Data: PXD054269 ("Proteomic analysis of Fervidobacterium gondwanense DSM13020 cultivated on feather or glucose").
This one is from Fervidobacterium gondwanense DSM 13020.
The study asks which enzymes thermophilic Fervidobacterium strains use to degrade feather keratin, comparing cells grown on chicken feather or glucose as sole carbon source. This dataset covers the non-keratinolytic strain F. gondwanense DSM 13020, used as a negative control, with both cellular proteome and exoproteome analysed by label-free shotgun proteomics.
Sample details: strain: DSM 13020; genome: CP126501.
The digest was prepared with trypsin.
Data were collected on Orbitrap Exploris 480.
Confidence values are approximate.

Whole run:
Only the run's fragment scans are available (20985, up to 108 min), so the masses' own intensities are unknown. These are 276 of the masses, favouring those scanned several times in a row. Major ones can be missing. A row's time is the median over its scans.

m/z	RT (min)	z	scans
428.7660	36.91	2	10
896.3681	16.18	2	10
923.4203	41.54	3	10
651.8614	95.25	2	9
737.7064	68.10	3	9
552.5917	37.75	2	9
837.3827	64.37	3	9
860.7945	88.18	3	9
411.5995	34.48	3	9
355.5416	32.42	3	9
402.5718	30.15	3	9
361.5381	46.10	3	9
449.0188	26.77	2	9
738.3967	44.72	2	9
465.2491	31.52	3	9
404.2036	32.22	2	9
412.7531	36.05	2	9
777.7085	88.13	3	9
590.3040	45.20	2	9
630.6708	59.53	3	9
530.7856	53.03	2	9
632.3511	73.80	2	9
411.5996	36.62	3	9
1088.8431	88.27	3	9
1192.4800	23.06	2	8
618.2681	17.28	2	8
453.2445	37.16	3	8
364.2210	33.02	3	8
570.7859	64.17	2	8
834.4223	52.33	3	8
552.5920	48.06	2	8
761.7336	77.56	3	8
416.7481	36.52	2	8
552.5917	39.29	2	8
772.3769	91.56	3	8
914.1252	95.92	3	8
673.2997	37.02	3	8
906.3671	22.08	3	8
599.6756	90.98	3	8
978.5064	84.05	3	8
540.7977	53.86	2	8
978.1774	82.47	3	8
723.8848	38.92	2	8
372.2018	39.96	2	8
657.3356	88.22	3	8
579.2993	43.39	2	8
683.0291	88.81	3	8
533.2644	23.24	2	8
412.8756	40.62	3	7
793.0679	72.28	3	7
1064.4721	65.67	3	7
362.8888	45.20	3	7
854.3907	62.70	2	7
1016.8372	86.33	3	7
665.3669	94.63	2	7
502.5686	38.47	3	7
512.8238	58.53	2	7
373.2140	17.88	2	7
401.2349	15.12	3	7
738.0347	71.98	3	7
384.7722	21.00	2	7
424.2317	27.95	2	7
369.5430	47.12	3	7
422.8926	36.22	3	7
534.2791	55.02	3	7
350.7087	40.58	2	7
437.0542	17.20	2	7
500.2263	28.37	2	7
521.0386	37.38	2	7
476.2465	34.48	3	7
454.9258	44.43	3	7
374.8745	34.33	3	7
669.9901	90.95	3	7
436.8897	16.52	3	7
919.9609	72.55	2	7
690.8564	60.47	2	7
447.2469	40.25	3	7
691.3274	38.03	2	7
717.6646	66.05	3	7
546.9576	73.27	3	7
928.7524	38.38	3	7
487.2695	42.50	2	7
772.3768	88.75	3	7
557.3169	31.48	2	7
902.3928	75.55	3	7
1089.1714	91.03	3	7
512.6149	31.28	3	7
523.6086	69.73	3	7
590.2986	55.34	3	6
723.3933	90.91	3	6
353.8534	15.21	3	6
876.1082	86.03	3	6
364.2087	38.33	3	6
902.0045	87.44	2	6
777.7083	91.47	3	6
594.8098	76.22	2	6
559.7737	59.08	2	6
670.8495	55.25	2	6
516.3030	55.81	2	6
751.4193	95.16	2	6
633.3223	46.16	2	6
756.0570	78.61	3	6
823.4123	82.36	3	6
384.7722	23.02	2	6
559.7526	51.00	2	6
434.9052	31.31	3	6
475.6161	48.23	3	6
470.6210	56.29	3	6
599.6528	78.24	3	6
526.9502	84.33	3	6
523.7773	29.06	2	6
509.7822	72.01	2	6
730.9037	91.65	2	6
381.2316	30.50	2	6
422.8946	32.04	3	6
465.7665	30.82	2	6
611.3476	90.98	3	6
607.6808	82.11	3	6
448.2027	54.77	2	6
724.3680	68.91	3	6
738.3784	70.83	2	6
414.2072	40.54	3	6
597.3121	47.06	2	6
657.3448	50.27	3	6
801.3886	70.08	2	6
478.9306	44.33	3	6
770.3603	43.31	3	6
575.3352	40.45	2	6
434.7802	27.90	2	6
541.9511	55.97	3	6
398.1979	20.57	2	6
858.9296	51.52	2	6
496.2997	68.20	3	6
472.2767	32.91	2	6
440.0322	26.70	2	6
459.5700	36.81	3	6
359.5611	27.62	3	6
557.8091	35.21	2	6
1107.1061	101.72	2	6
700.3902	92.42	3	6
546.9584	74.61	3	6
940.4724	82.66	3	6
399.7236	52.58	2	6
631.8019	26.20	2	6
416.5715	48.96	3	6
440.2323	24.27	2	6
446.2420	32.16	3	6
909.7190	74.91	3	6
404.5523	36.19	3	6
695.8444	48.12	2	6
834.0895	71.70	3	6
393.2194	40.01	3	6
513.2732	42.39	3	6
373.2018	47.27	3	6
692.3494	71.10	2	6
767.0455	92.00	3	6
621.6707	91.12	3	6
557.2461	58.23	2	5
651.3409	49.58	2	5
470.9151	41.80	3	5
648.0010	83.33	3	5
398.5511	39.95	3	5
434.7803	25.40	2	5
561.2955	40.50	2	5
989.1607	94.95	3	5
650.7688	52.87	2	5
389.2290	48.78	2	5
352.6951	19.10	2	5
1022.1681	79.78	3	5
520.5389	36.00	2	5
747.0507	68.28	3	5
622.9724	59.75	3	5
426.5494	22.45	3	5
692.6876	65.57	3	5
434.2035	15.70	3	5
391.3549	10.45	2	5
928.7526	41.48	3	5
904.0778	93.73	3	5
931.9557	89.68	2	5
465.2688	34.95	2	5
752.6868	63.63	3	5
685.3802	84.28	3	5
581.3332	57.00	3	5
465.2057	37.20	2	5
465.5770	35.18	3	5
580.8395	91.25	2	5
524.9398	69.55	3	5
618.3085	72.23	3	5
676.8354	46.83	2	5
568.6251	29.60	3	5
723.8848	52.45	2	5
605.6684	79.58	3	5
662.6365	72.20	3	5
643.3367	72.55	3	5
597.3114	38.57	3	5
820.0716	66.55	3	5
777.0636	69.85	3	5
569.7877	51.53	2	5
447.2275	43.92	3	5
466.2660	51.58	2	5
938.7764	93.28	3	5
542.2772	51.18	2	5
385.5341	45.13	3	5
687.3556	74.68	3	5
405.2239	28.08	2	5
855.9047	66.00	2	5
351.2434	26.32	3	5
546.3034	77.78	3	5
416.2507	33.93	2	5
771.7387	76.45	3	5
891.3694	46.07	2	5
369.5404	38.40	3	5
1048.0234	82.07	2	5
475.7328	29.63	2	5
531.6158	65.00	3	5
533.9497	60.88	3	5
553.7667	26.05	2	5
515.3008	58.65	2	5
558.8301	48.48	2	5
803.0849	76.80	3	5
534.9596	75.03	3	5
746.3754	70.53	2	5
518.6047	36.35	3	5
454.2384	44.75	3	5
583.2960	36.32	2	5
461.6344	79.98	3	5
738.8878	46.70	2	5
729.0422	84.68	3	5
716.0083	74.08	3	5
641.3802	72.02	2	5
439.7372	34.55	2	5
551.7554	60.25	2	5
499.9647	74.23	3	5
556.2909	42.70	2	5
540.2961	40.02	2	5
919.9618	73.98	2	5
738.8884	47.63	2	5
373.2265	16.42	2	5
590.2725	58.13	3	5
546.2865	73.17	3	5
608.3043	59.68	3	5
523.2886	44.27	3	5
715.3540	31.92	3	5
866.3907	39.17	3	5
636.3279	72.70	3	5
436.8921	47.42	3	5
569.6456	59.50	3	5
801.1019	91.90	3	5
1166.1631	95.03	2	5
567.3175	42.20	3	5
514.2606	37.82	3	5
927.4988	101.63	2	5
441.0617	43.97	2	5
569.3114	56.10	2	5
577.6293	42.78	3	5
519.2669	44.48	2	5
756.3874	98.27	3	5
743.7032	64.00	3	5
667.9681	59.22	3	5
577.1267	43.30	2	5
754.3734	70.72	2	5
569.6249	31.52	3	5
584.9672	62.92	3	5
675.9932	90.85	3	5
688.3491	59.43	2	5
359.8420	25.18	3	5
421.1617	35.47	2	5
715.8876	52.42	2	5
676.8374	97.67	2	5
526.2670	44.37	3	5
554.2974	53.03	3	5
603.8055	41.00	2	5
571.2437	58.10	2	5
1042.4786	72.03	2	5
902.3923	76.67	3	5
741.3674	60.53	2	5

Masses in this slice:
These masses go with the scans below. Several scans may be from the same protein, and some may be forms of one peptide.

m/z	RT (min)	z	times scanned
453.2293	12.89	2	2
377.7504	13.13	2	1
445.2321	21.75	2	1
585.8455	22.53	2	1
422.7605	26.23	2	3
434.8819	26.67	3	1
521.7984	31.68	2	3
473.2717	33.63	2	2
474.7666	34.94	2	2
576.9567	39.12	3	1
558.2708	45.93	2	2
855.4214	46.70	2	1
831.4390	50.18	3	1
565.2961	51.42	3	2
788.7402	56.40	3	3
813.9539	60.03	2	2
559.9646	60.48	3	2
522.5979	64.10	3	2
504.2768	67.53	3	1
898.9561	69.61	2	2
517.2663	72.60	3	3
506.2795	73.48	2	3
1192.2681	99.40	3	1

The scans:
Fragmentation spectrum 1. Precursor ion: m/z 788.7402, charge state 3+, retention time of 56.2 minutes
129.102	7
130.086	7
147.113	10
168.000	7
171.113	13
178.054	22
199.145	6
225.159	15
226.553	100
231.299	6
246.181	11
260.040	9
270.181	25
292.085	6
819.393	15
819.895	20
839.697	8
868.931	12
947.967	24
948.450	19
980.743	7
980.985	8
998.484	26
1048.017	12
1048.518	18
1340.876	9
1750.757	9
Peptide matches:
* IGVVTGTVSQGEDEYRGAEAVVK [90%]
From: DUF3798 domain-containing protein (SAMN02745226_01201, A0A1M7SS42)
Fragment matches:
y1	147.113
y2	246.181
y15(2+)	819.393
y16(2+)	868.931
y18(2+)	947.967
y19(2+)	998.484
y20(2+)	1048.017
b2	171.113
b3	270.181
y1-H2O	129.102
y1-NH3	130.086
y15(2+)+i	819.895
y20(2+)+i	1048.518

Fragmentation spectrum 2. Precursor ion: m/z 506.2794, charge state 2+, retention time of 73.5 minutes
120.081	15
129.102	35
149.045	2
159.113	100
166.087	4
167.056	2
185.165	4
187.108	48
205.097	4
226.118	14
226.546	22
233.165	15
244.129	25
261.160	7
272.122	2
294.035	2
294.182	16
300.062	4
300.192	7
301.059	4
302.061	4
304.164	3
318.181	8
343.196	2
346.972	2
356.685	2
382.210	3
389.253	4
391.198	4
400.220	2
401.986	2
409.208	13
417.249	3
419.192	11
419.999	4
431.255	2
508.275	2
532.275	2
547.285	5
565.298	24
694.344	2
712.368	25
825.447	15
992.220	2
Peptide matches:
* SVIFGVDKF [99%]
From: DUF3798 domain-containing protein (SAMN02745226_01201, A0A1M7SS42)
Fragment matches:
y1	166.087
y2	294.182
y3	409.208
y4	508.275
y5	565.298
y6	712.368
y6(2+)	356.685
y7	825.447
b2	187.108
b3	300.192
y3-H2O	391.198
y5-H2O	547.285
a2	159.113
internal FG	205.097
internal IF-CO	233.165
internal DK	244.129
internal IF	261.160
internal GVD	272.122
internal FGV	304.164
internal IFG	318.181
internal VDK	343.196
internal GVDK	400.220
internal VIFG	417.249
internal FGVD	419.192
F immonium	120.081

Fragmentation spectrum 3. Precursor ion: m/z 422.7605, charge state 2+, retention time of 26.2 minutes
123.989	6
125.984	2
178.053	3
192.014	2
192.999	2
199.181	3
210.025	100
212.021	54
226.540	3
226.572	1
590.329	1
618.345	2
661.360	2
Peptide matches:
* LIVTEAAK [60%]
From: DUF3798 domain-containing protein (SAMN02745226_01201, A0A1M7SS42), if the peptide is right
Fragment matches:
y6	618.345
a2	199.181

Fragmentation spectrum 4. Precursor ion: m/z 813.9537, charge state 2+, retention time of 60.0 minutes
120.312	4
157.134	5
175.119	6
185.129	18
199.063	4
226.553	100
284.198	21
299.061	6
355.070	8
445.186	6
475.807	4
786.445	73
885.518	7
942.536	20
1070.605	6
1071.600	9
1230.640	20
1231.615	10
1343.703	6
Peptide matches:
* AIVIC[Carbamidomethyl]QGVPGTTAAIR [99%]
From: DUF3798 domain-containing protein (SAMN02745226_01201, A0A1M7SS42)
Fragment matches:
y1	175.119
y8	786.445
y9	885.518
y10	942.536
y11	1070.605
y12	1230.640
y13	1343.703
b2	185.129
b3	284.198
a2	157.134
internal C[Carbamidomethyl]QGV	445.186

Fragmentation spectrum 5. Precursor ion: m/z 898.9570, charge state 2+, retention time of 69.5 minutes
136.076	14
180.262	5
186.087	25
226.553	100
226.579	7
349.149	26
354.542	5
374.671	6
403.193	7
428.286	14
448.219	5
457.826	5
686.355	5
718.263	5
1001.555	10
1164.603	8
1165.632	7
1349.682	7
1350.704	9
Peptide matches:
* ANYVNAYTTLEEPLAK [90%]
From: Iron(III) transport system substrate-binding protein (SAMN02745226_00300, A0A1M7RXN2)
Fragment matches:
y4	428.286
y9	1001.555
y10	1164.603
y12	1349.682
b2	186.087
b3	349.149
b4	448.219
Y immonium	136.076

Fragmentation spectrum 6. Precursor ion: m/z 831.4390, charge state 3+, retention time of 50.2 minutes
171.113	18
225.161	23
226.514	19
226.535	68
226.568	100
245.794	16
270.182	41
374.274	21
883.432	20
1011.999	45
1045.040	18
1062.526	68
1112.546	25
Relative to scan 1, the neutral mass is about 128.10 Da heavier. The peaks in common include that scan's b2 and b3. Moved by the same mass, divided by the ion's charge: scan 1's y2 to 374.274 (y3 here), y15(2+) to 883.432 (y16(2+) here), y18(2+) to 1011.999 (y19(2+) here), y19(2+) to 1062.526 (y20(2+) here).
Peptide matches:
* IGVVTGTVSQGEDEYRGAEAVVKK [90%]
From: DUF3798 domain-containing protein (SAMN02745226_01201, A0A1M7SS42)
Fragment matches:
y3	374.274
y16(2+)	883.432
y19(2+)	1011.999
y20(2+)	1062.526
b2	171.113
b3	270.182

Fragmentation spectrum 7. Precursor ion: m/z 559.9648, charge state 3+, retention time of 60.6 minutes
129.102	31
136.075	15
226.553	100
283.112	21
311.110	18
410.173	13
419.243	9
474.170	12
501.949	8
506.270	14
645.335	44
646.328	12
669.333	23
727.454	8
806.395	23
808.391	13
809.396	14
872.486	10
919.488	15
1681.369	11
Peptide matches:
* KMGVETIIHYSFPR [90%]
From: DUF3798 domain-containing protein (SAMN02745226_01201, A0A1M7SS42)
Fragment matches:
y3	419.243
y4	506.270
y5	669.333
y6	806.395
y7	919.488
b6	646.328
b8	872.486
Y immonium	136.075

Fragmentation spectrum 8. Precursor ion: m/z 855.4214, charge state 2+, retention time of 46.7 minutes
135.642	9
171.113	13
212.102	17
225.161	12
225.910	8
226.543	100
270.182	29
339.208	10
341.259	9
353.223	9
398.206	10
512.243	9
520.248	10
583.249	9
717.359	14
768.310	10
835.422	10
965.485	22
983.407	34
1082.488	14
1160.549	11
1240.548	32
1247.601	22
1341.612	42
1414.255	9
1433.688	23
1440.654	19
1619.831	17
Peptide matches:
* IGVVTGTVSQGEDEYR [90%]
From: DUF3798 domain-containing protein (SAMN02745226_01201, A0A1M7SS42)
Fragment matches:
y6	768.310
y8	983.407
y9	1082.488
y11	1240.548
y12	1341.612
y13	1440.654
b2	171.113
b3	270.182
y10-H2O(2+)	583.249

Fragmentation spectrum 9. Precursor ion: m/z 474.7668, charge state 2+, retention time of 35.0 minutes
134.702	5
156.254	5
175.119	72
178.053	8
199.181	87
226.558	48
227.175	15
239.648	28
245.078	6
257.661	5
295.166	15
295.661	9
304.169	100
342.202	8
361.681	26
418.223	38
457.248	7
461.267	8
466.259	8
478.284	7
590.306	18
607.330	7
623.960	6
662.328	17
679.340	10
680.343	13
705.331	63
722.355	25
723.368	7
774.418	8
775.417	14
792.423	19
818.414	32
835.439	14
Peptide matches:
* LIDRW[Trp->Kynurenin]NK [85%]
From: Iron(III) transport system substrate-binding protein (SAMN02745226_00300, A0A1M7RXN2)
Fragment matches:
y4	607.330
y4(2+)	304.169
y5	722.355
y5(2+)	361.681
y6	835.439
y6(2+)	418.223
b2	227.175
b3	342.202
y4-NH3	590.306
y5-NH3	705.331
y6-NH3	818.414
a2	199.181

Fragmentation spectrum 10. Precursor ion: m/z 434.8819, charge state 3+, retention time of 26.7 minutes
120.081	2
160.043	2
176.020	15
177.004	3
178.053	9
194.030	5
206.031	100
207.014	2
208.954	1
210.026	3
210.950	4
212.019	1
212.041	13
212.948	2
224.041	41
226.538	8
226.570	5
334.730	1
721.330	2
Peptide matches: unidentified

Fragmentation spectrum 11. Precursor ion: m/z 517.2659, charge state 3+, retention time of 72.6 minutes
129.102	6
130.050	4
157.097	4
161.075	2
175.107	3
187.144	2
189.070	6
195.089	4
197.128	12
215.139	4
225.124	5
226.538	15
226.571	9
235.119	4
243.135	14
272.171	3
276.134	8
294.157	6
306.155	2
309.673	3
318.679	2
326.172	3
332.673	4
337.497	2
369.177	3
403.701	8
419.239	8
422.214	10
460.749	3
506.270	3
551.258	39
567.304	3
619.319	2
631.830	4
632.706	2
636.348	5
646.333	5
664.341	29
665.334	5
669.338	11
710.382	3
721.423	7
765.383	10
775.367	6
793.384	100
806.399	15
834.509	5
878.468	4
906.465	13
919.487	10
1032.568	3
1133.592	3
Against scan 7, the neutral mass is about 128.10 Da lighter. Recurring here: that scan's y3, y4, y5, y6 and y7.
Peptide matches:
* MGVETIIHYSFPR [99%]
From: DUF3798 domain-containing protein (SAMN02745226_01201, A0A1M7SS42)
Fragment matches:
y2	272.171
y3	419.239
y4	506.270
y5	669.338
y6	806.399
y6(2+)	403.701
y7	919.487
y8	1032.568
y9	1133.592
y9(2+)	567.304
y10(2+)	631.830
b2	189.070
y5-H2O(2+)	326.172
a2	161.075

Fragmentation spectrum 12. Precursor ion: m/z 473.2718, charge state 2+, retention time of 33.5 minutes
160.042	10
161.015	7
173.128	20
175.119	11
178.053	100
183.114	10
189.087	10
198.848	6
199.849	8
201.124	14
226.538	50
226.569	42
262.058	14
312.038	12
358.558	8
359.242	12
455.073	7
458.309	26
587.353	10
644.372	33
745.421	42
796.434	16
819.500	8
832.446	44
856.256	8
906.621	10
Peptide matches:
* LSTGEVLAR [99%]
From: Iron(III) transport system substrate-binding protein (SAMN02745226_00300, A0A1M7RXN2)
Fragment matches:
y1	175.119
y3	359.242
y4	458.309
y5	587.353
y6	644.372
y7	745.421
y8	832.446
b2	201.124
b2-H2O	183.114
a2	173.128
internal ST	189.087

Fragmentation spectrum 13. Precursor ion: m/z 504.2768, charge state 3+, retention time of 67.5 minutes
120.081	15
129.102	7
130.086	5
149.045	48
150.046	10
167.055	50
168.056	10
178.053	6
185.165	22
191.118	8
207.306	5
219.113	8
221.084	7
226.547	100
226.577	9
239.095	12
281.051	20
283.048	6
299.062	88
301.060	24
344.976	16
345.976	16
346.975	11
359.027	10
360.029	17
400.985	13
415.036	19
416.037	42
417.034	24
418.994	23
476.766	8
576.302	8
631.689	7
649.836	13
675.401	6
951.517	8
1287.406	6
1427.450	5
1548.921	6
Peptide matches:
* VLFAEFEKETGIK [90%]
From: Iron(III) transport system substrate-binding protein (SAMN02745226_00300, A0A1M7RXN2)
Fragment matches:
y6	675.401
y8	951.517
y10(2+)	576.302
y11(2+)	649.836
y1-H2O	129.102
y1-NH3	130.086
a2	185.165
F immonium	120.081

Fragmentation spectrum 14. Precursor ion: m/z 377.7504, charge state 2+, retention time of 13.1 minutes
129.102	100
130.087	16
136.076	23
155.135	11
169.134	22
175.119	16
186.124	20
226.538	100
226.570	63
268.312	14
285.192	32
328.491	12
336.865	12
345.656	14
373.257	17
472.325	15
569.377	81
Peptide matches:
* GKPVVVR [98%]
From: L-aspartate aminotransferase apoenzyme (SAMN02745226_00886, A0A1M7SHX9)
Fragment matches:
y1	175.119
y3	373.257
y4	472.325
y5	569.377
y5(2+)	285.192
b2	186.124

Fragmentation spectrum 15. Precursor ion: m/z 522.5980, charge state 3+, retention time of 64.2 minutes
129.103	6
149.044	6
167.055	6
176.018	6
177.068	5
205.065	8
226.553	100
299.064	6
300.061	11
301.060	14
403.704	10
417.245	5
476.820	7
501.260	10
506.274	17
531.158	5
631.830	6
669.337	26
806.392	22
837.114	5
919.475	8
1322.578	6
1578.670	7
Against scan 11, the neutral mass is about 16.00 Da heavier. Recurring here: scan 11's y4, y5, y6, y6(2+), y7 and y10(2+). Moved by the same mass: that scan's b2 to 205.065.
Peptide matches:
* M[Oxidation]GVETIIHYSFPR [99%]
From: DUF3798 domain-containing protein (SAMN02745226_01201, A0A1M7SS42)
Fragment matches:
y4	506.274
y5	669.337
y6	806.392
y6(2+)	403.704
y7	919.475
y10(2+)	631.830
b2	205.065
a2	177.068

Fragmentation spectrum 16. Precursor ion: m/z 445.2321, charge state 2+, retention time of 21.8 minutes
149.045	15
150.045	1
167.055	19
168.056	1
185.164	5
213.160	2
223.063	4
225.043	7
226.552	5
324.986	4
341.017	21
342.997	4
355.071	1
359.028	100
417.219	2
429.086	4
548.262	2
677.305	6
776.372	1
Peptide matches:
* IVEMGGAGR [90%]
From: DUF3798 domain-containing protein (SAMN02745226_01201, A0A1M7SS42)
Fragment matches:
y5	417.219
y6	548.262
y7	677.305
y8	776.372
b2	213.160
a2	185.164

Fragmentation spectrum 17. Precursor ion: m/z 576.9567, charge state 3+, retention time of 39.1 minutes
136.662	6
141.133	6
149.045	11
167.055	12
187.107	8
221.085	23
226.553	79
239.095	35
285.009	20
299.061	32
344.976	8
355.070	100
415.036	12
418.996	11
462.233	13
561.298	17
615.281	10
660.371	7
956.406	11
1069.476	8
Peptide matches:
* NVHYTPDEIVVSNGGK [90%]
From: L-aspartate aminotransferase apoenzyme (SAMN02745226_00886, A0A1M7SHX9)
Fragment matches:
y5	462.233
y6	561.298
y7	660.371
b5	615.281
b8	956.406
b9	1069.476
y2-NH3	187.107

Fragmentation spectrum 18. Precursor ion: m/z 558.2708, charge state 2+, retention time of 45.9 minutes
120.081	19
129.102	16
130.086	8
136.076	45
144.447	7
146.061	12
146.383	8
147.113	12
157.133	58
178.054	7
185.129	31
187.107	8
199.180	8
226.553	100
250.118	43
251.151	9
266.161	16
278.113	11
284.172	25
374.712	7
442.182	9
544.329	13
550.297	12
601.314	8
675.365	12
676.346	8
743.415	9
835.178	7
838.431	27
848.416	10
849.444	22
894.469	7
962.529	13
Peptide matches:
* NYYMFIHK [99%]
From: DUF3798 domain-containing protein (SAMN02745226_01201, A0A1M7SS42)
Fragment matches:
y1	147.113
y2	284.172
y4	544.329
y5	675.365
y6	838.431
b2	278.113
y1-H2O	129.102
y1-NH3	130.086
y2-H2O	266.161
a2	250.118
internal YMF	442.182
F immonium	120.081
Y immonium	136.076

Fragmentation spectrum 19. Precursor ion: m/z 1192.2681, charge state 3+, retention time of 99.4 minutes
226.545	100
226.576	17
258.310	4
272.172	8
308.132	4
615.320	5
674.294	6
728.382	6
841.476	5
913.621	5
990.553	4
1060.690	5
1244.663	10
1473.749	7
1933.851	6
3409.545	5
Peptide matches:
* EMGINFVFVSAPDPLGEQGLTGAQQFILEDVPR [60%]
From: DUF3798 domain-containing protein (SAMN02745226_01201, A0A1M7SS42), if the peptide is right
Fragment matches:
y2	272.172
y5	615.320
y6	728.382
y7	841.476
y10	1244.663
y13	1473.749
b6-H2O	674.294

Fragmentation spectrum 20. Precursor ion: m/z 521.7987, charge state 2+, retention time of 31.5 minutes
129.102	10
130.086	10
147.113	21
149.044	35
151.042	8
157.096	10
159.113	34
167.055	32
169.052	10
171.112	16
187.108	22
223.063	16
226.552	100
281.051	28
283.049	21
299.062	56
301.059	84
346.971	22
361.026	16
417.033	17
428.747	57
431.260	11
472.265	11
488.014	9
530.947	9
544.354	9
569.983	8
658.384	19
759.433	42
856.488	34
Peptide matches:
* VSPTNLNGIK [99%]
From: DUF3798 domain-containing protein (SAMN02745226_01201, A0A1M7SS42)
Fragment matches:
y1	147.113
y4	431.260
y6	658.384
y7	759.433
y8	856.488
y8(2+)	428.747
y9(2+)	472.265
b2	187.108
y1-H2O	129.102
y1-NH3	130.086
a2	159.113

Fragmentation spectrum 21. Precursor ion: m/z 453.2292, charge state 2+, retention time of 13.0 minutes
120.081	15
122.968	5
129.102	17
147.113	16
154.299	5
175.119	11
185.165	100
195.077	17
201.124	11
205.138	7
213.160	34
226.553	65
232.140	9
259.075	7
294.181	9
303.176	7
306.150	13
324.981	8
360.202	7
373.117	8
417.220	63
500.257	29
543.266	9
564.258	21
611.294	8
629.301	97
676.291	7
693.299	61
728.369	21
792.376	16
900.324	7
Compared with scan 16, this peptide measures about 15.99 Da heavier. The peaks in common include that scan's b2 and y5. Moved by the same mass: scan 16's y6 to 564.258, y7 to 693.299, y8 to 792.376.
Peptide matches:
* IVEM[Oxidation]GGAGR [99%]
From: DUF3798 domain-containing protein (SAMN02745226_01201, A0A1M7SS42)
Fragment matches:
y1	175.119
y2	232.140
y3	303.176
y4	360.202
y5	417.220
y6	564.258
y7	693.299
y8	792.376
b2	213.160
y6-CH4SO	500.257
y7-CH4SO	629.301
y8-CH4SO	728.369
a2	185.165

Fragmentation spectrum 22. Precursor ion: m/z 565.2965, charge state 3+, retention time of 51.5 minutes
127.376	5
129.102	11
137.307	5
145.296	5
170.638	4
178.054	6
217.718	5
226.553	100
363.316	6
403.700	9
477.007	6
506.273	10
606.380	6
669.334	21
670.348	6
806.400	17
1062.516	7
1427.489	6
Compared with scan 7, the neutral mass is about 16.00 Da heavier. The peaks in common include scan 7's y4, y5 and y6.
Peptide matches:
* KM[Oxidation]GVETIIHYSFPR [60%]
From: DUF3798 domain-containing protein (SAMN02745226_01201, A0A1M7SS42), if the peptide is right
Fragment matches:
y4	506.273
y5	669.334
y6	806.400
y6(2+)	403.700

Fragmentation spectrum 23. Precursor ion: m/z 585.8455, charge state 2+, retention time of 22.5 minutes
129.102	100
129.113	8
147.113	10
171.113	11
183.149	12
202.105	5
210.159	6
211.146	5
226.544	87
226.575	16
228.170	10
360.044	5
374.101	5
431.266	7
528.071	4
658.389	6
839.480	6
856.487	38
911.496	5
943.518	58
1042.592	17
Relative to scan 20, the neutral mass is about 128.09 Da heavier. Shared peaks include that scan's y1, y4, y6 and y8.
Peptide matches:
* KVSPTNLNGIK [99%]
From: DUF3798 domain-containing protein (SAMN02745226_01201, A0A1M7SS42)
Fragment matches:
y1	147.113
y4	431.266
y6	658.389
y8	856.487
y9	943.518
y10	1042.592
b2	228.170
b9	911.496
y1-H2O	129.102
b2-H2O	210.159
b2-NH3	211.146

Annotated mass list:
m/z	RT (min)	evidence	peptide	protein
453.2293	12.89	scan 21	IVEM[Oxidation]GGAGR	DUF3798 domain-containing protein (A0A1M7SS42)
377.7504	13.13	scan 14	GKPVVVR	L-aspartate aminotransferase apoenzyme (A0A1M7SHX9)
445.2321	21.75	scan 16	IVEMGGAGR	DUF3798 domain-containing protein (A0A1M7SS42)
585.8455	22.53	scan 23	KVSPTNLNGIK	DUF3798 domain-containing protein (A0A1M7SS42)
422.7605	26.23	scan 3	LIVTEAAK (uncertain)	DUF3798 domain-containing protein (A0A1M7SS42), if the peptide is right
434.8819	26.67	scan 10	unknown	-
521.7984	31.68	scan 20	VSPTNLNGIK	DUF3798 domain-containing protein (A0A1M7SS42)
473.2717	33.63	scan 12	LSTGEVLAR	Iron(III) transport system substrate-binding protein (A0A1M7RXN2)
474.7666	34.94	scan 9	LIDRW[Trp->Kynurenin]NK	Iron(III) transport system substrate-binding protein (A0A1M7RXN2)
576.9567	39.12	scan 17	NVHYTPDEIVVSNGGK	L-aspartate aminotransferase apoenzyme (A0A1M7SHX9)
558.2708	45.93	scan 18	NYYMFIHK	DUF3798 domain-containing protein (A0A1M7SS42)
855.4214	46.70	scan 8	IGVVTGTVSQGEDEYR	DUF3798 domain-containing protein (A0A1M7SS42)
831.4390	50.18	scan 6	IGVVTGTVSQGEDEYRGAEAVVKK	DUF3798 domain-containing protein (A0A1M7SS42)
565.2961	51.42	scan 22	KM[Oxidation]GVETIIHYSFPR (uncertain)	DUF3798 domain-containing protein (A0A1M7SS42), if the peptide is right
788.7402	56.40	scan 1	IGVVTGTVSQGEDEYRGAEAVVK	DUF3798 domain-containing protein (A0A1M7SS42)
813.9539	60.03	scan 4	AIVIC[Carbamidomethyl]QGVPGTTAAIR	DUF3798 domain-containing protein (A0A1M7SS42)
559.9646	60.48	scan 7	KMGVETIIHYSFPR	DUF3798 domain-containing protein (A0A1M7SS42)
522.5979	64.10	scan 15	M[Oxidation]GVETIIHYSFPR	DUF3798 domain-containing protein (A0A1M7SS42)
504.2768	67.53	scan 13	VLFAEFEKETGIK	Iron(III) transport system substrate-binding protein (A0A1M7RXN2)
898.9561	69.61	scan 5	ANYVNAYTTLEEPLAK	Iron(III) transport system substrate-binding protein (A0A1M7RXN2)
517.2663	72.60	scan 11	MGVETIIHYSFPR	DUF3798 domain-containing protein (A0A1M7SS42)
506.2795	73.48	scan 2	SVIFGVDKF	DUF3798 domain-containing protein (A0A1M7SS42)
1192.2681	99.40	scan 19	EMGINFVFVSAPDPLGEQGLTGAQQFILEDVPR (uncertain)	DUF3798 domain-containing protein (A0A1M7SS42), if the peptide is right

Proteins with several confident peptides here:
- Scans 1, 2, 4, 6, 7, 8, 11, 15, 16, 18, 20, 21 and 23: 11 peptides of DUF3798 domain-containing protein (SAMN02745226_01201, A0A1M7SS42). These scans cover residues 25-48, 84-99, 147-160, 284-292, 319-329 and 355-371 of its 371 residues. Scans 3, 19 and 22 may belong here too.
- Scans 5, 9, 12 and 13: 4 peptides of Iron(III) transport system substrate-binding protein (SAMN02745226_00300, A0A1M7RXN2). These scans cover residues 19-47, 53-61 and 317-323 of its 327 residues.
- Scans 14 and 17: 2 peptides of L-aspartate aminotransferase apoenzyme (SAMN02745226_00886, A0A1M7SHX9). These scans cover residues 82-97 and 133-139 of its 375 residues.